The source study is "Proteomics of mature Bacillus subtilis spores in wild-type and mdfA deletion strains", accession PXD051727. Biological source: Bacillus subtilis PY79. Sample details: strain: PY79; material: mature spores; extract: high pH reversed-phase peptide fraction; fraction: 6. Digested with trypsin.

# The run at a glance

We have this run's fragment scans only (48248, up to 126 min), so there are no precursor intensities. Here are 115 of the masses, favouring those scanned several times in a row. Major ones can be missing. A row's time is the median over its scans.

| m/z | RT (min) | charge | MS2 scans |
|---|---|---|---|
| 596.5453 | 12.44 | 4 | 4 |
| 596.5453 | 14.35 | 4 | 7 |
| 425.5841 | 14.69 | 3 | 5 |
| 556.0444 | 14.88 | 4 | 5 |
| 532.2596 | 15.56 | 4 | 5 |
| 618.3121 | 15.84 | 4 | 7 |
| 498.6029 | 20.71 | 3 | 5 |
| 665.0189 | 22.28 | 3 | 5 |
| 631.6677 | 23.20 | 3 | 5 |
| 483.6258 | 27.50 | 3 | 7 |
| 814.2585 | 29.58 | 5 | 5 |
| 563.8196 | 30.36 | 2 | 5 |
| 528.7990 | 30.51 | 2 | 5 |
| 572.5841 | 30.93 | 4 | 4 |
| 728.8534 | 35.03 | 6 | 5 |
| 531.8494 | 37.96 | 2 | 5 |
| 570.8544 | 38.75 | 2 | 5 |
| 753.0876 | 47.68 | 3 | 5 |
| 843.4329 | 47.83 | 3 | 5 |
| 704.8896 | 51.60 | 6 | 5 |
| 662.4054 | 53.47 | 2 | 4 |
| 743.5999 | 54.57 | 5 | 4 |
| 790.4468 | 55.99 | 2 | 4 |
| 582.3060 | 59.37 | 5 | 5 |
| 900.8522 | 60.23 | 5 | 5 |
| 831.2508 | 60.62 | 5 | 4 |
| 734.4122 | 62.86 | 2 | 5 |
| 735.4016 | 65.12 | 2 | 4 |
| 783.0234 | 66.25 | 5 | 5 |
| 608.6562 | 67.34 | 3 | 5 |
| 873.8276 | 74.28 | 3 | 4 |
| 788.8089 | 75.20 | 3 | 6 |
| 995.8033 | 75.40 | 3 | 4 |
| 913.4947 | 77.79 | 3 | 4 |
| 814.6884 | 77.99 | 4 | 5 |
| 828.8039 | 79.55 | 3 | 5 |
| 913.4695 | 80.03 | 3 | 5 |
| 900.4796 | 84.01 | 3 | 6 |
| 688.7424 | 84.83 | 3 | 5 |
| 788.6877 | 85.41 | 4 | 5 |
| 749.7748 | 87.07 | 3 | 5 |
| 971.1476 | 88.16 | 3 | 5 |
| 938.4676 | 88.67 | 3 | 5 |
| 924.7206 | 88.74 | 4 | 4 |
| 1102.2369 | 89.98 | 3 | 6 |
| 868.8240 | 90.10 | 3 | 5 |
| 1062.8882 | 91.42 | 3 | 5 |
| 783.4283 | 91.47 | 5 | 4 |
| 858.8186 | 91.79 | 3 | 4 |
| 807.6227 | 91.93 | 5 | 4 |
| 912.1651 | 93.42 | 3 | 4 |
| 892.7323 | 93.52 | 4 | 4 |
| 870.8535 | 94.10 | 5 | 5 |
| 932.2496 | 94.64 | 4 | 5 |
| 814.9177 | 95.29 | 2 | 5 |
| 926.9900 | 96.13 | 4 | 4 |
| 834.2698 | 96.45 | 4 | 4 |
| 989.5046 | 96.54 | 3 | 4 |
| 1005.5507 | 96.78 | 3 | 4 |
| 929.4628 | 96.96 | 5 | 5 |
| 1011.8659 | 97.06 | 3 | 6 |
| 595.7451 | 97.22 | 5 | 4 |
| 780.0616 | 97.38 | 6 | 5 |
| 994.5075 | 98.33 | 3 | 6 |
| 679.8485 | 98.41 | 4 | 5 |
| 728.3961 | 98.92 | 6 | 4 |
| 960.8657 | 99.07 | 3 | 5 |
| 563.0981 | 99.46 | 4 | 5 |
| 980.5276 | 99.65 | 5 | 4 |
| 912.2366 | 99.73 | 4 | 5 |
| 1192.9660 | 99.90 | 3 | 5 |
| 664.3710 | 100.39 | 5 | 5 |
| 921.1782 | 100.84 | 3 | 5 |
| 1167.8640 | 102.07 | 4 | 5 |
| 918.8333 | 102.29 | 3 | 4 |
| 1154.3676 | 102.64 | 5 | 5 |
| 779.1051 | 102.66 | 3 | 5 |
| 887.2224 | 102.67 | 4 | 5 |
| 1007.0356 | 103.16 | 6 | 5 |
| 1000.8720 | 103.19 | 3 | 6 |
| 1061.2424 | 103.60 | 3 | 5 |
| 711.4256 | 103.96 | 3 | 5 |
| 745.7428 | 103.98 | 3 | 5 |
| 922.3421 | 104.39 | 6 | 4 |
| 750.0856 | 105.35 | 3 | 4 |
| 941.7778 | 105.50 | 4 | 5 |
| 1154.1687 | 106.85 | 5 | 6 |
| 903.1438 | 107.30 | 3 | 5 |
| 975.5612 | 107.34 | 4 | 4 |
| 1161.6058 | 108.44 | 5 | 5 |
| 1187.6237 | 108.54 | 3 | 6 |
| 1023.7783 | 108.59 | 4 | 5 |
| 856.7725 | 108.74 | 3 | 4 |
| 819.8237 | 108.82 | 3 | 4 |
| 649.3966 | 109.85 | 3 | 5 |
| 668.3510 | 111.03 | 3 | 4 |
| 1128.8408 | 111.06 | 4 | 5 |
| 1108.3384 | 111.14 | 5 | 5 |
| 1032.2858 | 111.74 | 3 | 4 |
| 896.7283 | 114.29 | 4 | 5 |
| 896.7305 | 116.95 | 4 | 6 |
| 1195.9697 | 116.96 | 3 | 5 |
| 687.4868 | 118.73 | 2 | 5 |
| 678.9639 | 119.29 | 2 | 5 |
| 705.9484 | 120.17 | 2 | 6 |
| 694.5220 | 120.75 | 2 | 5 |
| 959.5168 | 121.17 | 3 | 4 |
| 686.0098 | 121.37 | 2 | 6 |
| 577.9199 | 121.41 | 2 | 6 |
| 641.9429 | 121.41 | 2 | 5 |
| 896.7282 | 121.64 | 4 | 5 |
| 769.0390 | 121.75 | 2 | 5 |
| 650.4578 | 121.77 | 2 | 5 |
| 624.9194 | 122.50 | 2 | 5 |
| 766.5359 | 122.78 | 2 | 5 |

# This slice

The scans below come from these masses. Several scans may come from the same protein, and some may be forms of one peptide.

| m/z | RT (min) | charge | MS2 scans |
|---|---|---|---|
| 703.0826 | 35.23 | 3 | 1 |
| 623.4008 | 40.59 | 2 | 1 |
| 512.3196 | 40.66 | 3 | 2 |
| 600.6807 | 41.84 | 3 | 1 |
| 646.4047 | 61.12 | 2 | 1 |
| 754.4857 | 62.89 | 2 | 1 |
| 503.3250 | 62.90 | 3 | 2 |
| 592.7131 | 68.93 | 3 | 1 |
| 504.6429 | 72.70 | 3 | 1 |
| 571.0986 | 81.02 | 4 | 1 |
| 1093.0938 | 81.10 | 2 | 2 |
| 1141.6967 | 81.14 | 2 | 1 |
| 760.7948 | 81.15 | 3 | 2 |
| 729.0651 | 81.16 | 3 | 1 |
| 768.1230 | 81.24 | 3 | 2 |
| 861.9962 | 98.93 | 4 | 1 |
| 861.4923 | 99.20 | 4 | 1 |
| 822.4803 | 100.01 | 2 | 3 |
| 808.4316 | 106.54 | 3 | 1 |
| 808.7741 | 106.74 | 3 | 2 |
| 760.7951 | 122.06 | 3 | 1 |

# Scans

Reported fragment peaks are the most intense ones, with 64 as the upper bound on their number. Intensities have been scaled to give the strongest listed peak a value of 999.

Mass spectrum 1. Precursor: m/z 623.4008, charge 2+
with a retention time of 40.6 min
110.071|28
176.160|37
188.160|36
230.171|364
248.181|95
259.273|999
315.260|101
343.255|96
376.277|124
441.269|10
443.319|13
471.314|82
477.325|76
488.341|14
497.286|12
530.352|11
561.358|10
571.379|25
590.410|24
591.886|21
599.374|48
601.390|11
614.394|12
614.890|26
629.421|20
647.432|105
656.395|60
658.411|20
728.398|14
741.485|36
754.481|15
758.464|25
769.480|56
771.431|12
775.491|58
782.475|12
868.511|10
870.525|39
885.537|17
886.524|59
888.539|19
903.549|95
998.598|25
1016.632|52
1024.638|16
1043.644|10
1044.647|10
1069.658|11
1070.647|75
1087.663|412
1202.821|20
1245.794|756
Peptide call: [+229.1629]-IQQGLTK[+229.1629]
Match confidence: 0.95
Source protein: Bacillaene synthase decarboxylase PksI (pksI, P40802)
What each peak is:
y1+: 376.28
y2+: 477.33
y3+: 590.41
y4+: 647.43
y5+: 775.49
y6+: 903.55
b1+: 343.26
b2+: 471.31
b3+: 599.37
b4+: 656.40
b5+: 769.48
b6+: 870.53
y4-H2O+: 629.42
y5-NH3+: 758.46
y6-H2O+: 885.54
y6-NH3+: 886.52
a1+: 315.26
a2+: 443.32
a3+: 571.38
a5+: 741.49
parent-H2O++: 614.39
parent-NH3++: 614.89
parent+: 1245.79
intact tag: 230.17

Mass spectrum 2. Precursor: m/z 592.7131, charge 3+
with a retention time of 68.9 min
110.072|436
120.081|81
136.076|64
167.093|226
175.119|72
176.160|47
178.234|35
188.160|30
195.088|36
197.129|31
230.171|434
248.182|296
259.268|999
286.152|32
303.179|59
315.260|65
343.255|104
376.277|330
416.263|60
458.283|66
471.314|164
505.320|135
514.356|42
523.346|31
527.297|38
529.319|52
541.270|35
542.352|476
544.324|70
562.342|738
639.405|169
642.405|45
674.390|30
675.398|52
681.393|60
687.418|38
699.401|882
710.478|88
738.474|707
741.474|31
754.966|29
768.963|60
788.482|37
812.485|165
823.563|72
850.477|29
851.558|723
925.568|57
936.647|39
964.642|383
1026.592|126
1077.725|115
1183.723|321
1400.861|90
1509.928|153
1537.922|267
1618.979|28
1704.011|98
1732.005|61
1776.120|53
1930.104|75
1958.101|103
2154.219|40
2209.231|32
Peptide call: [+229.1629]-IQAPVLLIHGEK[+229.1629]
Match confidence: 0.90
Source protein: Uncharacterized peptidase YtmA (ytmA, O34493)
What each peak is:
y1+: 376.28
y2+: 505.32
y3+: 562.34
y4+: 699.40
y5+: 812.49
y6+: 925.57
b1+: 343.26
b2+: 471.31
b3+: 542.35
b4+: 639.41
b5+: 738.47
b6+: 851.56
b7+: 964.64
b8+: 1077.73
b11+: 1400.86
y4-H2O+: 681.39
a1+: 315.26
a3+: 514.36
a5+: 710.48
a6+: 823.56
a7+: 936.65
parent+: 1776.12
internal HG-CO: 167.09
internal HG: 195.09
internal PV: 197.13
imm H: 110.07
intact tag: 230.17

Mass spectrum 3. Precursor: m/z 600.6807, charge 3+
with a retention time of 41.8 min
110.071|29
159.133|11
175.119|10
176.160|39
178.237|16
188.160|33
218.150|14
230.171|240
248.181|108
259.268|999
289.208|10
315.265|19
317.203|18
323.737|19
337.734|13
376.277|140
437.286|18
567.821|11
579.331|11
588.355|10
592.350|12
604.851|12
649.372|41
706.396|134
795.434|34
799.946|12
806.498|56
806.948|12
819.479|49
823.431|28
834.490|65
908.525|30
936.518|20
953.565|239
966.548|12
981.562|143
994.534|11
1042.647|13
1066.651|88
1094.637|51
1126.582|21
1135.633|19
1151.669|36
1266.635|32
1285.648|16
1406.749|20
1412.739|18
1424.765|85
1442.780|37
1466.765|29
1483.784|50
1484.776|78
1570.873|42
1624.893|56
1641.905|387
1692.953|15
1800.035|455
Peptide call: [+229.1629]-SK[+229.1629]C[+57.0215]FIGGTDK[+229.1629]
Match confidence: 0.99
Source protein: DEAD-box ATP-dependent RNA helicase CshB (cshB, P54475)
What each peak is:
y1+: 376.28
y3+: 592.35
y4+: 649.37
y5+: 706.40
y6+: 819.48
y7+: 966.55
y8+: 1126.58
b1+: 317.20
b2++: 337.73
b3+: 834.49
b4+: 981.56
b5+: 1094.64
b6+: 1151.67
b7++: 604.85
b9+: 1424.77
b6-NH3++: 567.82
b9-H2O+: 1406.75
a1+: 289.21
a3+: 806.50
a4+: 953.57
a5+: 1066.65
parent+: 1800.04
intact tag: 230.17

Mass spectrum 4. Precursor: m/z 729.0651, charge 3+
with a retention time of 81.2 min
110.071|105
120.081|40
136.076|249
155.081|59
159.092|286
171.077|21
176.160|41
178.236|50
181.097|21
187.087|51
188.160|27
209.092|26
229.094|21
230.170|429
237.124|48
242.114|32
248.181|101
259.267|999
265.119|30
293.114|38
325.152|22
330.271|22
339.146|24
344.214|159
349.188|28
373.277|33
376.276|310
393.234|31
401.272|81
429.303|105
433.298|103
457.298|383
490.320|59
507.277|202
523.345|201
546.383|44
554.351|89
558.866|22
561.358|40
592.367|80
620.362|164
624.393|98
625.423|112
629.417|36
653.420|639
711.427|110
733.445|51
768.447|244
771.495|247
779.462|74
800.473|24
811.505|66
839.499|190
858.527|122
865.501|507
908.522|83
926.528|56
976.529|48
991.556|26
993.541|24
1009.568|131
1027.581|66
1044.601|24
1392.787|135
Peptide call: [+229.1629]-NLPVWSTYEPGSTFK[+229.1629] picked at isotope +1
Match confidence: 0.99
Source protein: Stage V sporulation protein D (spoVD, Q03524)
What each peak is:
y1+: 376.28
y2+: 523.35
y3+: 624.39
y4+: 711.43
y5+: 768.45
y6+: 865.50
b1+: 344.21
b2+: 457.30
b3+: 554.35
b4+: 653.42
b5+: 839.50
b6+: 926.53
b7+: 1027.58
y7-H2O+: 976.53
b6-H2O+: 908.52
b7-H2O+: 1009.57
a2+: 429.30
a4+: 625.42
a5+: 811.51
internal PG: 155.08
internal TY-CO: 237.12
internal PGS: 242.11
internal TY: 265.12
internal YE: 293.11
imm F: 120.08
imm Y: 136.08
imm W: 159.09
intact tag: 230.17

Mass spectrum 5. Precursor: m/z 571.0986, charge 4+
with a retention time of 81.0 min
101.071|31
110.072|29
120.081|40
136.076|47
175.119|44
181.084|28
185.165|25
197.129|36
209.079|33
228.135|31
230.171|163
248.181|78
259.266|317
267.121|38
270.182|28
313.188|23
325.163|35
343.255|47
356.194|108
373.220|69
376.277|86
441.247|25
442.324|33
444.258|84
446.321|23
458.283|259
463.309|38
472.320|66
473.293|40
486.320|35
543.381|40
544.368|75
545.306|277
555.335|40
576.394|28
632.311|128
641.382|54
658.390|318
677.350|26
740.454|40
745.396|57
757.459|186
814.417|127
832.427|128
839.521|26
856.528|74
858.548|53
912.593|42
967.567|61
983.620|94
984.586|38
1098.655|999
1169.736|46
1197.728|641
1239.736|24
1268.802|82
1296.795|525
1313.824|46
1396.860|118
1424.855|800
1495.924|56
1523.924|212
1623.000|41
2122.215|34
Peptide call: [+229.1629]-IDPAK[+229.1629]DVVQVVITAPTR picked at isotope +1
Match confidence: 0.99
Source protein: DEAD-box ATP-dependent RNA helicase CshB (cshB, P54475)
What each peak is:
y1+: 175.12
y3+: 373.22
y4+: 444.26
y5+: 545.31
y6+: 658.39
y7+: 757.46
y8+: 856.53
y9+: 984.59
b1+: 343.26
b2+: 458.28
b3+: 555.34
b6+: 1098.66
b7+: 1197.73
b8+: 1296.80
b9+: 1424.86
b10+: 1523.92
b11+: 1623.00
y3-NH3+: 356.19
y9-NH3+: 967.57
a7+: 1169.74
a8+: 1268.80
a9+: 1396.86
a10+: 1495.92
internal VQ: 228.14
internal K[+229.1629]D: 473.29
internal DPAK[+229.1629]: 641.38
internal PAK[+229.1629]DV: 740.45
internal PAK[+229.1629]DVV: 839.52
imm Q: 101.07
intact tag: 230.17

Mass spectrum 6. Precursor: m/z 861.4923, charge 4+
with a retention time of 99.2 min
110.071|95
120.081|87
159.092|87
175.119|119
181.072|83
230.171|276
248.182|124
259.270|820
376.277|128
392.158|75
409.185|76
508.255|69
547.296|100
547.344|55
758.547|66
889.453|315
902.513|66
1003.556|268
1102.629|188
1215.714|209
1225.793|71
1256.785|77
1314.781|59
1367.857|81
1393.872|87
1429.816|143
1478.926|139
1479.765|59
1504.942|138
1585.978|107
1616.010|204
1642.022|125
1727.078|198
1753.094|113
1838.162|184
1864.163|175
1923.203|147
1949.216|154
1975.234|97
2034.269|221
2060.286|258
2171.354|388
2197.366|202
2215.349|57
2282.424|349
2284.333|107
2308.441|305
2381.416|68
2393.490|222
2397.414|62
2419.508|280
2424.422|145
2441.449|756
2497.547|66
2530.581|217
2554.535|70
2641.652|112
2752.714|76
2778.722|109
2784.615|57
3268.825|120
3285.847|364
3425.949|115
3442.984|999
Peptide call: [+229.1629]-TSELNDIPEN[+0.9840]FIVRPYVPQLEILK[+229.1629]R
Match confidence: 0.35
Competing matches: [+229.1629]-TSELNDIPENFIVRPYVPQLEILK[+229.1629]R picked at isotope +1 (confidence 0.25)
Source protein: Uncharacterized UDP-glucosyltransferase YojK (yojK, O31853), if the peptide is right
What each peak is (best match):
y1+: 175.12
y4+: 758.55
y8+: 1225.79
y16+: 2215.35
y18+: 2441.45
y19+: 2554.54
b3+: 547.30
b6+: 889.45
b24+: 3268.83
y18-NH3+: 2424.42
imm F: 120.08
intact tag: 230.17

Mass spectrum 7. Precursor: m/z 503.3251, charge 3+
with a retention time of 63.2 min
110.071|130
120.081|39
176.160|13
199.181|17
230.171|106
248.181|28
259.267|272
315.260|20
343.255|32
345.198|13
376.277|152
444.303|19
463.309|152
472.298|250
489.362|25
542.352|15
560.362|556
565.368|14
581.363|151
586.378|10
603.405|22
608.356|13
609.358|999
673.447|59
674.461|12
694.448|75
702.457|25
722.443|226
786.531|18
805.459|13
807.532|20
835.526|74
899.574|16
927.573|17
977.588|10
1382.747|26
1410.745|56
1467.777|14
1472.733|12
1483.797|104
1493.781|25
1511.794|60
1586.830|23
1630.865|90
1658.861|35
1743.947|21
Peptide call: [+229.1629]-IEHILIPSK[+229.1629]
Match confidence: 0.99
Source protein: DEAD-box ATP-dependent RNA helicase CshB (cshB, P54475)
What each peak is:
y1+: 376.28
y2+: 463.31
y3+: 560.36
y4+: 673.45
y5+: 786.53
b1+: 343.26
b2+: 472.30
b3+: 609.36
b4+: 722.44
b5+: 835.53
y3-H2O+: 542.35
a1+: 315.26
a2+: 444.30
a3+: 581.36
a4+: 694.45
a5+: 807.53
imm H: 110.07
intact tag: 230.17

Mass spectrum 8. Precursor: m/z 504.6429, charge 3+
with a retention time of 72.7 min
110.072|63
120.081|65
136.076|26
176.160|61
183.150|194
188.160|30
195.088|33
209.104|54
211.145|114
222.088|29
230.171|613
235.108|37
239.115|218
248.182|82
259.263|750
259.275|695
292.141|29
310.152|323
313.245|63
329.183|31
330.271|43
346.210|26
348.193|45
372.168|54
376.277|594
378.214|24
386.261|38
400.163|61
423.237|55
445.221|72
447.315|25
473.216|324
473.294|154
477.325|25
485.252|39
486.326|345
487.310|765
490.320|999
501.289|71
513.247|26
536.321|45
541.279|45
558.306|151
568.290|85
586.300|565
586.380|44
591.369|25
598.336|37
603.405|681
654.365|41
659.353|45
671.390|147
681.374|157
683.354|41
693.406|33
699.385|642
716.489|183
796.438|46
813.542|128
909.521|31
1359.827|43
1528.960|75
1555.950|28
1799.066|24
Peptide call: THAYLLPLLNK[+229.1629]
Match confidence: 0.99
Source protein: DEAD-box ATP-dependent RNA helicase CshB (cshB, P54475)
What each peak is:
y1+: 376.28
y2+: 490.32
y3+: 603.41
y4+: 716.49
y5+: 813.54
b2+: 239.12
b3+: 310.15
b4+: 473.22
b5+: 586.30
b6+: 699.39
b7+: 796.44
b8+: 909.52
y2-NH3+: 473.29
y3-NH3+: 586.38
b3-H2O+: 292.14
b5-H2O+: 568.29
b6-H2O+: 681.37
a4+: 445.22
a5+: 558.31
a6+: 671.39
internal LP-CO: 183.15
internal HA: 209.10
internal LP: 211.15
internal AY: 235.11
internal AYL: 348.19
internal HAY: 372.17
internal HAYL: 485.25
imm H: 110.07
imm Y: 136.08
intact tag: 230.17

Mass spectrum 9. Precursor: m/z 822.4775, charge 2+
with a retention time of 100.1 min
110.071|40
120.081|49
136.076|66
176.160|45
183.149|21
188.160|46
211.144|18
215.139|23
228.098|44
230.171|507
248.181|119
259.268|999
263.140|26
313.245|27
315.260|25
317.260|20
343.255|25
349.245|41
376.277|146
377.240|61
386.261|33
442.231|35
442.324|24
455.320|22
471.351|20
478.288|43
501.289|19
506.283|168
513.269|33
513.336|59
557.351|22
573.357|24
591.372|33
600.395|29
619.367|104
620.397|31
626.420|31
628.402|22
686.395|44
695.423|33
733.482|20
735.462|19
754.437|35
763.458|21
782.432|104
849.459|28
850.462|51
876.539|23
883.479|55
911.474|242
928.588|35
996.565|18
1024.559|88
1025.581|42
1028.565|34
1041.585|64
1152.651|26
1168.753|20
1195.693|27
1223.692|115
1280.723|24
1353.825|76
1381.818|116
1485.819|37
Peptide call: [+229.1629]-FELYELK[+229.1629]PF
Match confidence: 0.99
Source protein: DEAD-box ATP-dependent RNA helicase CshB (cshB, P54475)
What each peak is:
y2+: 263.14
y3+: 620.40
y4+: 733.48
y6+: 1025.58
b1+: 377.24
b2+: 506.28
b3+: 619.37
b4+: 782.43
b5+: 911.47
b6+: 1024.56
b7+: 1381.82
a1+: 349.25
a2+: 478.29
a3+: 591.37
a4+: 754.44
a5+: 883.48
a6+: 996.57
a7+: 1353.83
internal ELK[+229.1629]: 600.40
internal YELK[+229.1629]: 763.46
imm F: 120.08
imm Y: 136.08
intact tag: 230.17

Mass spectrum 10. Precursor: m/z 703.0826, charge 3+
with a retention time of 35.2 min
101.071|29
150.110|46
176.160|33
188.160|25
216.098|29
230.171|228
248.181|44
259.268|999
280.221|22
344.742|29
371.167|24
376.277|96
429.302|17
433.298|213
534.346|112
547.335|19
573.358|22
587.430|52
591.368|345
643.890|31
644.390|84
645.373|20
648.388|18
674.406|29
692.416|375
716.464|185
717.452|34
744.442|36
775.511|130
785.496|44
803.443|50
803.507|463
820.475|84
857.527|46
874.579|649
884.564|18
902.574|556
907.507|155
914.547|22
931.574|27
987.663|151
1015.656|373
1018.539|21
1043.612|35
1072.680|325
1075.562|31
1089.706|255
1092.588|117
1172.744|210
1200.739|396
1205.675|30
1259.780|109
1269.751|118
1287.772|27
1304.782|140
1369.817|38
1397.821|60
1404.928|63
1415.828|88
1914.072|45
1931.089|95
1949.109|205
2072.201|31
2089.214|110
Peptide call: [+229.1629]-K[+229.1629]ESVIGQSQTGTGK[+229.1629]
Match confidence: 0.99
Source protein: DEAD-box ATP-dependent RNA helicase CshB (cshB, P54475)
What each peak is:
y1+: 376.28
y2+: 433.30
y3+: 534.35
y4+: 591.37
y5+: 692.42
y6+: 820.48
y7+: 907.51
y9+: 1092.59
y10+: 1205.68
b1+: 587.43
b3+: 803.51
b4+: 902.57
b5+: 1015.66
b6+: 1072.68
b7+: 1200.74
b8+: 1287.77
b8++: 644.39
b9+: 1415.83
y4-H2O+: 573.36
y5-H2O+: 674.41
y6-NH3+: 803.44
y8-NH3+: 1018.54
y9-NH3+: 1075.56
b3-H2O+: 785.50
b4-H2O+: 884.56
b8-H2O+: 1269.75
b9-H2O+: 1397.82
a3+: 775.51
a4+: 874.58
a5+: 987.66
a7+: 1172.74
a8+: 1259.78
internal QS: 216.10
imm Q: 101.07
intact tag: 230.17

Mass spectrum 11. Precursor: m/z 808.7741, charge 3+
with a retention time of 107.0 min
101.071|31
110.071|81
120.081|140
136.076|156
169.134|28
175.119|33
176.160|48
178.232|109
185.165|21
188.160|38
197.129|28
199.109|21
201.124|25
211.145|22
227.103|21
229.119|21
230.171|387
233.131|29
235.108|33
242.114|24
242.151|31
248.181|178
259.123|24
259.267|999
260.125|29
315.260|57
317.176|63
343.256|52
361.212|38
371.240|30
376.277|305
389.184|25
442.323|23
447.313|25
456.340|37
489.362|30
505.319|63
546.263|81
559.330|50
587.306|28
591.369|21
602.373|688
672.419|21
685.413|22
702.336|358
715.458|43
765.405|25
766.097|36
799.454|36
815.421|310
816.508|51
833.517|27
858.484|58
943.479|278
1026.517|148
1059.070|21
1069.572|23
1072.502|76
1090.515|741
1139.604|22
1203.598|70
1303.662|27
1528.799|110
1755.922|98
Peptide call: [+229.1629]-MPEDLQM[+15.9949]LVFSATIPEK[+229.1629] picked at isotope +1
Match confidence: 0.99
Source protein: DEAD-box ATP-dependent RNA helicase CshB (cshB, P54475)
What each peak is:
y1+: 376.28
y2+: 505.32
y3+: 602.37
y4+: 715.46
y5+: 816.51
b1+: 361.21
b3+: 587.31
b4+: 702.34
b5+: 815.42
b6+: 943.48
b7+: 1090.52
b8+: 1203.60
b7-CH4SO+: 1026.52
b7-H2O+: 1072.50
b8-CH4SO+: 1139.60
internal PE-CO: 199.11
internal DL-CO: 201.12
internal IP: 211.15
internal PE: 227.10
internal DL: 229.12
internal FS: 235.11
internal SAT-H2O: 242.11
internal LQ: 242.15
internal SAT: 260.13
internal LQM[+15.9949]: 389.18
imm Q: 101.07
imm F: 120.08
intact tag: 230.17

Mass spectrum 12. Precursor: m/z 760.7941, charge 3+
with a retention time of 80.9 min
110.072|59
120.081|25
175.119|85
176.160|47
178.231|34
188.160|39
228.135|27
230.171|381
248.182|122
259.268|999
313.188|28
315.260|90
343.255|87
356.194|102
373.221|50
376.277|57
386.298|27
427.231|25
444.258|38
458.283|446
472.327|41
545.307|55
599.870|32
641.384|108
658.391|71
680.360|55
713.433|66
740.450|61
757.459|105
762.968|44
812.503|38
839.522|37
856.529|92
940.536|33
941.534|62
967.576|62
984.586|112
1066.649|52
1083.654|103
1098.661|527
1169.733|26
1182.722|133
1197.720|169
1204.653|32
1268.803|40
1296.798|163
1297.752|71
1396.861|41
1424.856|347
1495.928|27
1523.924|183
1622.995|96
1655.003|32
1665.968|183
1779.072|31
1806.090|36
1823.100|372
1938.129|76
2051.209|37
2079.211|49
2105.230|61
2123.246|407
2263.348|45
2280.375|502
Peptide call: [+229.1629]-IDPAK[+229.1629]DVVQVVITAPTR
Match confidence: 0.99
Source protein: DEAD-box ATP-dependent RNA helicase CshB (cshB, P54475)
What each peak is:
y1+: 175.12
y3+: 373.22
y4+: 444.26
y5+: 545.31
y6+: 658.39
y7+: 757.46
y8+: 856.53
y9+: 984.59
y10+: 1083.65
y11+: 1182.72
y12+: 1297.75
y13+: 1655.00
y15+: 1823.10
y16+: 1938.13
b1+: 343.26
b2+: 458.28
b6+: 1098.66
b7+: 1197.72
b8+: 1296.80
b9+: 1424.86
b10+: 1523.92
b11+: 1623.00
y3-NH3+: 356.19
y4-NH3+: 427.23
y15-NH3+: 1806.09
a1+: 315.26
a7+: 1169.73
a8+: 1268.80
a9+: 1396.86
a10+: 1495.93
parent+: 2280.38
internal VQ: 228.14
internal DPAK[+229.1629]: 641.38
internal PAK[+229.1629]DV: 740.45
internal PAK[+229.1629]DVV: 839.52
intact tag: 230.17

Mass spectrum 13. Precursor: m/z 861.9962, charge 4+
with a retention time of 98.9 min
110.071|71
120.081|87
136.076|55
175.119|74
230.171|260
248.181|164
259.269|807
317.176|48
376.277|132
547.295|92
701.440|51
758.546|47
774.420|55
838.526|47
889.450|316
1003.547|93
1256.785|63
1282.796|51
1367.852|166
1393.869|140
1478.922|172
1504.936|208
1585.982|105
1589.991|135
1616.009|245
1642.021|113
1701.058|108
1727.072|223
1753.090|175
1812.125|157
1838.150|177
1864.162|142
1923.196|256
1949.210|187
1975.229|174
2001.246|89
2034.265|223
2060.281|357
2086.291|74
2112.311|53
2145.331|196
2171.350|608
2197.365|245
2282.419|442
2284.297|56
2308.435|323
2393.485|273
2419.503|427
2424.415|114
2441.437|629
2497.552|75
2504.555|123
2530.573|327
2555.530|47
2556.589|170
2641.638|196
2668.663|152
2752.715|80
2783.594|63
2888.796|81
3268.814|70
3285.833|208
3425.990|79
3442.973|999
Peptide call: [+229.1629]-TSELNDIPENFIVRPYVPQLEILK[+229.1629]R picked at isotope +3
Match confidence: 0.50
Competing matches: [+229.1629]-TSELNDIPEN[+0.9840]FIVRPYVPQLEILK[+229.1629]R picked at isotope +2 (confidence 0.10)
Source protein: Uncharacterized UDP-glucosyltransferase YojK (yojK, O31853), if the peptide is right
What each peak is (best match):
y1+: 175.12
y4+: 758.55
b3+: 547.30
b5+: 774.42
b6+: 889.45
imm F: 120.08
imm Y: 136.08
intact tag: 230.17

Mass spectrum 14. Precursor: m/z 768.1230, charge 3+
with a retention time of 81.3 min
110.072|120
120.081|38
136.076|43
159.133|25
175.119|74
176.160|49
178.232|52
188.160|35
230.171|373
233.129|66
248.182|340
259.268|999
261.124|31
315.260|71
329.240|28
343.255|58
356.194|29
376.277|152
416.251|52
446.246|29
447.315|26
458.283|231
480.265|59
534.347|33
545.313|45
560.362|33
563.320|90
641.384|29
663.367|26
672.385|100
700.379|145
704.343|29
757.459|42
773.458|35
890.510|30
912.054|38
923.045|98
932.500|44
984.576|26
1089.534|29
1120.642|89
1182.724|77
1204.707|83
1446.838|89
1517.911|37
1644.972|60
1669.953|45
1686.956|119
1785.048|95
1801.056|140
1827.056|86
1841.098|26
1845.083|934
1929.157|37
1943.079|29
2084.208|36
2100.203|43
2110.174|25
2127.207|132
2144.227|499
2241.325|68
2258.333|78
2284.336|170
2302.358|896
Against scan 12, the neutral mass is about 21.99 Da heavier. Shared peaks include scan 12's b1+, b2+, y1+, y7+ and y11+. Moved by the same mass: scan 12's b6+ to 1120.64, b9+ to 1446.84, b11+ to 1644.97, y15+ to 1845.08.
Peptide call: [+229.1629]-IDPAK[+229.1629]DVVQVVITAPTR, carrying a sodium ion in place of a proton (+21.982 Da) at an undetermined site
Match confidence: 0.90
Source protein: DEAD-box ATP-dependent RNA helicase CshB (cshB, P54475)
What each peak is:
y1+: 175.12
y7+: 757.46
y11+: 1182.72
y15+: 1845.08
y15++: 923.05
b1+: 343.26
b2+: 458.28
b6+: 1120.64
b9+: 1446.84
b10++: 773.46
b11+: 1644.97
y3-NH3+: 356.19
y15-H2O+: 1827.06
y16-NH3+: 1943.08
b13-H2O+: 1841.10
a1+: 315.26
parent+: 2302.36
internal DPAK[+229.1629]: 641.38
internal PAK[+229.1629]D[+21.9819]: 663.37
intact tag: 230.17

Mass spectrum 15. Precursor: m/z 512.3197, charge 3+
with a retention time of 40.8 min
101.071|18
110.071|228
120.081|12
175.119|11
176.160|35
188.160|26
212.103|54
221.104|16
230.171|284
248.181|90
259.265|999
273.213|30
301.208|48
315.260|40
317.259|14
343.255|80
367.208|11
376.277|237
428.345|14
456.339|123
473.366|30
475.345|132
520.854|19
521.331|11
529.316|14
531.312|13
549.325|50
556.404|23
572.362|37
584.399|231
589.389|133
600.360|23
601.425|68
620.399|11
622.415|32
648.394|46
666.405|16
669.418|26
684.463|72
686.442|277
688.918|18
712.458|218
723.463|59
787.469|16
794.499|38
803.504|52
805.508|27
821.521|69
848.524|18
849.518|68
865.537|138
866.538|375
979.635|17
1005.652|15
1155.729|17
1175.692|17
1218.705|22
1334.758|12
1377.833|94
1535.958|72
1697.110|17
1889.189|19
Peptide call: [+229.1629]-LLQQHPNVK[+229.1629]
Match confidence: 0.99
Source protein: Uncharacterized peptidase YtmA (ytmA, O34493)
What each peak is:
y1+: 376.28
y2+: 475.35
y3+: 589.39
y4+: 686.44
b1+: 343.26
b2+: 456.34
b3+: 584.40
b4+: 712.46
b5+: 849.52
y3-NH3+: 572.36
y4-NH3+: 669.42
a1+: 315.26
a2+: 428.35
a3+: 556.40
a4+: 684.46
a5+: 821.52
imm Q: 101.07
imm H: 110.07
intact tag: 230.17

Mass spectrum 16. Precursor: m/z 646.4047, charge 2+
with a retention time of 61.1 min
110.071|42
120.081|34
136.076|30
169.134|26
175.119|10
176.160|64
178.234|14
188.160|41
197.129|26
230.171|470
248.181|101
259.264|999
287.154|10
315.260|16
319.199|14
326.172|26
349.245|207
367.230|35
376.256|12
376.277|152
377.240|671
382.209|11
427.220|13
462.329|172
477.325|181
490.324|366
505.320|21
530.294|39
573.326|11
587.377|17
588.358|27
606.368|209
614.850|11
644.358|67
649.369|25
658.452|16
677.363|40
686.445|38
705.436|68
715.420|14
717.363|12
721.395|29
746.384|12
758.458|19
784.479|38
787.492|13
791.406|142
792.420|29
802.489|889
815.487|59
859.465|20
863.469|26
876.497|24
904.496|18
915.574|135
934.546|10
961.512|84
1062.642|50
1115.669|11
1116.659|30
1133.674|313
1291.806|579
Peptide call: [+229.1629]-FIPVETK[+229.1629]
Match confidence: 0.99
Source protein: HTH-type transcriptional repressor GbsR (gbsR, P71015)
What each peak is:
y1+: 376.28
y2+: 477.33
y3+: 606.37
y4+: 705.44
y5+: 802.49
y6+: 915.57
b1+: 377.24
b2+: 490.32
b3+: 587.38
b4+: 686.45
b5+: 815.49
y3-H2O+: 588.36
y5-H2O+: 784.48
a1+: 349.25
a2+: 462.33
a4+: 658.45
a5+: 787.49
parent+: 1291.81
internal PV-CO: 169.13
internal PV: 197.13
internal PVE: 326.17
internal PVET: 427.22
imm F: 120.08
intact tag: 230.17

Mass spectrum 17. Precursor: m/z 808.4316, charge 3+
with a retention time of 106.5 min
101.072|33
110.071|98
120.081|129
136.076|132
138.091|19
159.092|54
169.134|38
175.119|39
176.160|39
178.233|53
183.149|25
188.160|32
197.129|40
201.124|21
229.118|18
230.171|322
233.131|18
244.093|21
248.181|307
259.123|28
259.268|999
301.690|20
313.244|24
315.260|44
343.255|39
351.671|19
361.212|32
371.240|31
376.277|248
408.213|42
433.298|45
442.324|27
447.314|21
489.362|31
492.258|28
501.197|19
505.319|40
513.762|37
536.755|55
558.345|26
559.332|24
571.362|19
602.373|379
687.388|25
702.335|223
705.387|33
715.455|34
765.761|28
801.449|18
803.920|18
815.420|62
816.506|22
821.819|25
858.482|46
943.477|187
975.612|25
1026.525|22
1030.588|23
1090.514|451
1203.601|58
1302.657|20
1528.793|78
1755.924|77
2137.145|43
Peptide call: [+229.1629]-MPEDLQM[+15.9949]LVFSATIPEK[+229.1629]
Match confidence: 0.90
Source protein: DEAD-box ATP-dependent RNA helicase CshB (cshB, P54475)
What each peak is:
y1+: 376.28
y2+: 505.32
y3+: 602.37
y3++: 301.69
y4+: 715.46
y5+: 816.51
b1+: 361.21
b4+: 702.34
b5+: 815.42
b6+: 943.48
b7+: 1090.51
b8+: 1203.60
b9+: 1302.66
imm Q: 101.07
imm F: 120.08
intact tag: 230.17

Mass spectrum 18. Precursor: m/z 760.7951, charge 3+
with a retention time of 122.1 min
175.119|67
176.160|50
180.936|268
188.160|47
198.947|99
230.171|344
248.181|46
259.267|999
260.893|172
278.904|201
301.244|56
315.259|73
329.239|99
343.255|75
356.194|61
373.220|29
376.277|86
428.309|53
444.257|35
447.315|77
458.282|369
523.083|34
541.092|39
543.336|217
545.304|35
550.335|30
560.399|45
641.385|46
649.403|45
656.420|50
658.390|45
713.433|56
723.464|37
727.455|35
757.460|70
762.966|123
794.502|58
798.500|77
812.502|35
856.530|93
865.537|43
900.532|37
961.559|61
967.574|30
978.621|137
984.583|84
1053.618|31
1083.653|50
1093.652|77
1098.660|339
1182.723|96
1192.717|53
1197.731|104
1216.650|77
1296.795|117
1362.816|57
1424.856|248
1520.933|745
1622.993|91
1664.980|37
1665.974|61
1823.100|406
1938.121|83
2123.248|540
The same precursor as scan 12, but 41 min later. Shared peaks include scan 12's y6+, y7+, y8+, y9+, y10+, y11+, y15+ and y16+.
Peptide call: [+229.1629]-IDPAK[+229.1629]DVVQVVITAPTR
Match confidence: 0.99
Source protein: DEAD-box ATP-dependent RNA helicase CshB (cshB, P54475)
What each peak is:
y1+: 175.12
y3+: 373.22
y4+: 444.26
y5+: 545.30
y6+: 658.39
y7+: 757.46
y8+: 856.53
y9+: 984.58
y10+: 1083.65
y11+: 1182.72
y15+: 1823.10
y16+: 1938.12
b1+: 343.26
b2+: 458.28
b6+: 1098.66
b7+: 1197.73
b8+: 1296.80
b9+: 1424.86
b11+: 1622.99
y3-NH3+: 356.19
a1+: 315.26
internal DPAK[+229.1629]: 641.39
intact tag: 230.17

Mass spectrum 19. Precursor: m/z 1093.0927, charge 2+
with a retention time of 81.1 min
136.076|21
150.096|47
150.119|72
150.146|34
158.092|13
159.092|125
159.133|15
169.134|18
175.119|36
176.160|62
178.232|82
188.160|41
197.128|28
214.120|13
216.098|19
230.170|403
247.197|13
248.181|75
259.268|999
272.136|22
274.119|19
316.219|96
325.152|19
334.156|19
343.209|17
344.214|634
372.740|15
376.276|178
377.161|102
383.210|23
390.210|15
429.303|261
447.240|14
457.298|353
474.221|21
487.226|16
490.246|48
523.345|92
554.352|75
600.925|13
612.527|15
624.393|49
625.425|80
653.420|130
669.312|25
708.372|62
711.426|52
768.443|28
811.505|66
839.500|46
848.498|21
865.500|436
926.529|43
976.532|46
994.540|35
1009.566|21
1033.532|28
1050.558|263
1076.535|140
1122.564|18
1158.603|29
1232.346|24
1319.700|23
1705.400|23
Peptide call: [+229.1629]-NLPVWSTYEPGSTFK[+229.1629] picked at isotope +1
Match confidence: 0.99
Source protein: Stage V sporulation protein D (spoVD, Q03524)
What each peak is:
y1+: 376.28
y2+: 523.35
y3+: 624.39
y4+: 711.43
y5+: 768.44
y6+: 865.50
y7+: 994.54
b1+: 344.21
b2+: 457.30
b3+: 554.35
b4+: 653.42
b5+: 839.50
b6+: 926.53
y7-H2O+: 976.53
b7-H2O+: 1009.57
a1+: 316.22
a2+: 429.30
a4+: 625.43
a5+: 811.51
internal PV-CO: 169.13
internal PV: 197.13
internal WS: 274.12
internal PVW: 383.21
imm Y: 136.08
imm W: 159.09
intact tag: 230.17

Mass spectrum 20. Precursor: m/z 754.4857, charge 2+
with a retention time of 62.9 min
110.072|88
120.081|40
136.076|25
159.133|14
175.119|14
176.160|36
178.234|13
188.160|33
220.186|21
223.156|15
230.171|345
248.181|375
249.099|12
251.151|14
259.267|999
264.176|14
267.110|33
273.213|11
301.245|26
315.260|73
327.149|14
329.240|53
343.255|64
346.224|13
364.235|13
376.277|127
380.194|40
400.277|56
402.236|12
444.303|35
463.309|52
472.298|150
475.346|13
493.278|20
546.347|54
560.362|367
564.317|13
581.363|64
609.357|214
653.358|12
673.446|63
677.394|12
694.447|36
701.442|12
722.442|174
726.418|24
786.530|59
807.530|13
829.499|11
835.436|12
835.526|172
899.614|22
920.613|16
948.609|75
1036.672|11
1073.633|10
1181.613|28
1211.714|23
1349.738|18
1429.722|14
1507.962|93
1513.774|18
The same neutral mass as scan 7, in a different charge state and at about the same time. The peaks in common include scan 7's b3+, b4+, b5+, y1+, y2+, y3+, y4+ and y5+.
Peptide call: [+229.1629]-IEHILIPSK[+229.1629]
Match confidence: 0.99
Source protein: DEAD-box ATP-dependent RNA helicase CshB (cshB, P54475)
What each peak is:
y1+: 376.28
y2+: 463.31
y3+: 560.36
y4+: 673.45
y5+: 786.53
y6+: 899.61
y7+: 1036.67
b1+: 343.26
b2+: 472.30
b3+: 609.36
b4+: 722.44
b5+: 835.53
b6+: 948.61
a1+: 315.26
a2+: 444.30
a3+: 581.36
a4+: 694.45
a5+: 807.53
a6+: 920.61
parent+: 1507.96
internal HI-CO: 223.16
internal EH-H2O: 249.10
internal HI: 251.15
internal EH: 267.11
internal HIL: 364.24
internal EHI: 380.19
internal EHIL: 493.28
imm H: 110.07
intact tag: 230.17

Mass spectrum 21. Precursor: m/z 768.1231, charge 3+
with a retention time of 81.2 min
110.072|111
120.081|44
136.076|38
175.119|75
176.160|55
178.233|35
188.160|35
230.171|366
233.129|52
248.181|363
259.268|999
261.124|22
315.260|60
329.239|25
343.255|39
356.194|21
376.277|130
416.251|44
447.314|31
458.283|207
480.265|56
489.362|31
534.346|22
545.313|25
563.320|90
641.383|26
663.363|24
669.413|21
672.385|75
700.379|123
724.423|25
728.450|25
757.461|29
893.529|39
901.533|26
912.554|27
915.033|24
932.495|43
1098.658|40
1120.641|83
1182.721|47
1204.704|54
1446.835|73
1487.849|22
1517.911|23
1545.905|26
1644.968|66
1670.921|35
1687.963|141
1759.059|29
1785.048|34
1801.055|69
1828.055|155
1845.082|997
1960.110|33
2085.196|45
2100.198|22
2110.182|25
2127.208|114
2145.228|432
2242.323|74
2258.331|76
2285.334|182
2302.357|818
Same precursor as scan 14 and at about the same time. Recurring here: that scan's b2+, b6+, b9+, b11+, y1+, y7+, y11+ and y15+.
Peptide call: [+229.1629]-IDPAK[+229.1629]DVVQVVITAPTR + a sodium ion in place of a proton (+21.982 Da) (site open)
Match confidence: 0.90
Source protein: DEAD-box ATP-dependent RNA helicase CshB (cshB, P54475)
What each peak is:
y1+: 175.12
y7+: 757.46
y11+: 1182.72
y15+: 1845.08
y16+: 1960.11
b1+: 343.26
b2+: 458.28
b6+: 1120.64
b9+: 1446.84
b10+: 1545.91
b11+: 1644.97
y3-NH3+: 356.19
y15-NH3+: 1828.06
a1+: 315.26
a10+: 1517.91
parent+: 2302.36
internal DPAK[+229.1629]: 641.38
internal PAK[+229.1629]D[+21.9819]: 663.36
intact tag: 230.17

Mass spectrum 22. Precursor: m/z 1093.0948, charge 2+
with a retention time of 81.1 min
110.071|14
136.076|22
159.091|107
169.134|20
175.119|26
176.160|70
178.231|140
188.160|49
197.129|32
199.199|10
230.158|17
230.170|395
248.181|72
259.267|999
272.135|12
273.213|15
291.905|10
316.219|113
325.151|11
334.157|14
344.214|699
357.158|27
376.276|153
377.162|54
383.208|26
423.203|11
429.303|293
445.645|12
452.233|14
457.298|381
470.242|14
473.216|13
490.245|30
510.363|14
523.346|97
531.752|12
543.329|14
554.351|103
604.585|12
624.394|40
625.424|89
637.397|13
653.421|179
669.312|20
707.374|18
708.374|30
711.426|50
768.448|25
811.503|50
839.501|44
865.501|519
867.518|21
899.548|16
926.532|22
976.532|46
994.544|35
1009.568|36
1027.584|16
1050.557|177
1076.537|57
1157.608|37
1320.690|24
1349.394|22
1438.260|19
Peptide call: [+229.1629]-NLPVWSTYEPGSTFK[+229.1629] picked at isotope +1
Match confidence: 0.99
Source protein: Stage V sporulation protein D (spoVD, Q03524)
What each peak is:
y1+: 376.28
y2+: 523.35
y3+: 624.39
y4+: 711.43
y5+: 768.45
y6+: 865.50
y7+: 994.54
y8+: 1157.61
b1+: 344.21
b2+: 457.30
b3+: 554.35
b4+: 653.42
b5+: 839.50
b6+: 926.53
b7+: 1027.58
y7-H2O+: 976.53
b7-H2O+: 1009.57
a1+: 316.22
a2+: 429.30
a4+: 625.42
a5+: 811.50
internal PV-CO: 169.13
internal PV: 197.13
internal PVW: 383.21
internal PVWS: 470.24
imm Y: 136.08
imm W: 159.09
intact tag: 230.17

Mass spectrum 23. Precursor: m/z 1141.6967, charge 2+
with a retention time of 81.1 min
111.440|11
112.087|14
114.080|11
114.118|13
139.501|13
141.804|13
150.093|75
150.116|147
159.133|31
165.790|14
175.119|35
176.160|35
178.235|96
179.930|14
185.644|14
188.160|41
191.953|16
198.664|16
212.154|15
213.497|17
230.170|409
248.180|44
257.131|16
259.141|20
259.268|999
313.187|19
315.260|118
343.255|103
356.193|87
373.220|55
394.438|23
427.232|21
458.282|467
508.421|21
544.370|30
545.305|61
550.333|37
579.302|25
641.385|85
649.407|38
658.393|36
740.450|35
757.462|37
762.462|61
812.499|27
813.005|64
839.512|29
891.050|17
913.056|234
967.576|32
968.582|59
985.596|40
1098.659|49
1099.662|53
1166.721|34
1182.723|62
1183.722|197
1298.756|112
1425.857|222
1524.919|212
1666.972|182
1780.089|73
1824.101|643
Peptide call: [+229.1629]-IDPAK[+229.1629]DVVQ[+0.9840]VVITAPTR picked at isotope +1
Match confidence: 0.85
Competing matches: [+229.1629]-IDPAK[+229.1629]DVVQVVITAPTR picked at isotope +2 (confidence 0.05)
Source protein: DEAD-box ATP-dependent RNA helicase CshB (cshB, P54475)
What each peak is (best match):
y1+: 175.12
y3+: 373.22
y5+: 545.31
y6+: 658.39
y7+: 757.46
y11+: 1183.72
y12+: 1298.76
y15+: 1824.10
b1+: 343.26
b2+: 458.28
b6+: 1098.66
b9+: 1425.86
b10+: 1524.92
b11++: 812.50
y2-NH3+: 259.14
y3-NH3+: 356.19
y4-NH3+: 427.23
y7-NH3+: 740.45
y8-NH3+: 839.51
y9-H2O+: 967.58
a1+: 315.26
internal DPAK[+229.1629]: 641.39
imm R-NH3: 112.09
intact tag: 230.17
b11++ isotope: 813.01
y9-H2O+ isotope: 968.58
b6+ isotope: 1099.66

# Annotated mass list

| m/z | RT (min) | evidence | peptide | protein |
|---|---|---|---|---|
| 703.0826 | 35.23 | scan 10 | [+229.1629]-K[+229.1629]ESVIGQSQTGTGK[+229.1629] | cshB |
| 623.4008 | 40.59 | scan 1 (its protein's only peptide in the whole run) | [+229.1629]-IQQGLTK[+229.1629] | pksI (rests on one peptide) |
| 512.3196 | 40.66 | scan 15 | [+229.1629]-LLQQHPNVK[+229.1629] | ytmA |
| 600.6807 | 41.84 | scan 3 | [+229.1629]-SK[+229.1629]C[+57.0215]FIGGTDK[+229.1629] | cshB |
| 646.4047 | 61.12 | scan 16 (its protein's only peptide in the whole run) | [+229.1629]-FIPVETK[+229.1629] | gbsR (rests on one peptide) |
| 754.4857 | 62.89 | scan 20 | [+229.1629]-IEHILIPSK[+229.1629] | cshB |
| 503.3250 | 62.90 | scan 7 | [+229.1629]-IEHILIPSK[+229.1629] | cshB |
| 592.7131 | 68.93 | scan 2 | [+229.1629]-IQAPVLLIHGEK[+229.1629] | ytmA |
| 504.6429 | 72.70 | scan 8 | THAYLLPLLNK[+229.1629] | cshB |
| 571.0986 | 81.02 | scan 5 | [+229.1629]-IDPAK[+229.1629]DVVQVVITAPTR picked at isotope +1 | cshB |
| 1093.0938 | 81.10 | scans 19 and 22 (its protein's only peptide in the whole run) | [+229.1629]-NLPVWSTYEPGSTFK[+229.1629] picked at isotope +1 | spoVD (rests on one peptide) |
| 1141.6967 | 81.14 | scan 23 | [+229.1629]-IDPAK[+229.1629]DVVQ[+0.9840]VVITAPTR picked at isotope +1 | cshB |
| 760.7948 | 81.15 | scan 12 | [+229.1629]-IDPAK[+229.1629]DVVQVVITAPTR | cshB |
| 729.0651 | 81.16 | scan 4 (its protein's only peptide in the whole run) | [+229.1629]-NLPVWSTYEPGSTFK[+229.1629] picked at isotope +1 | spoVD (rests on one peptide) |
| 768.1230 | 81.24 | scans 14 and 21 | [+229.1629]-IDPAK[+229.1629]DVVQVVITAPTR plus a sodium ion in place of a proton (+21.982 Da), site not determined | cshB |
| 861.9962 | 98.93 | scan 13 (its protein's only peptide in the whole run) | [+229.1629]-TSELNDIPENFIVRPYVPQLEILK[+229.1629]R picked at isotope +3 (only a guess) | yojK, if the peptide is right (rests on one peptide) |
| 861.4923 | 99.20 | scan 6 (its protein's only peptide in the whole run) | [+229.1629]-TSELNDIPEN[+0.9840]FIVRPYVPQLEILK[+229.1629]R (only a guess) | yojK, if the peptide is right (rests on one peptide) |
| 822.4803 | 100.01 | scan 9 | [+229.1629]-FELYELK[+229.1629]PF | cshB |
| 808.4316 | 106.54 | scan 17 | [+229.1629]-MPEDLQM[+15.9949]LVFSATIPEK[+229.1629] | cshB |
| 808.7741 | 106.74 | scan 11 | [+229.1629]-MPEDLQM[+15.9949]LVFSATIPEK[+229.1629] picked at isotope +1 | cshB |
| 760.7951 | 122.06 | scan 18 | [+229.1629]-IDPAK[+229.1629]DVVQVVITAPTR | cshB |

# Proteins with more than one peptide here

- Scans 2 and 15: 2 peptides of Uncharacterized peptidase YtmA (ytmA, O34493). These scans cover residues 104-112 and 192-203 of its 257 residues.
- Scans 3, 5, 7, 8, 9, 10, 11, 12, 14, 17, 18, 20, 21 and 23: 7 peptides of DEAD-box ATP-dependent RNA helicase CshB (cshB, P54475). These scans cover residues 6-14, 41-82, 106-115, 177-193 and 220-228 of its 438 residues.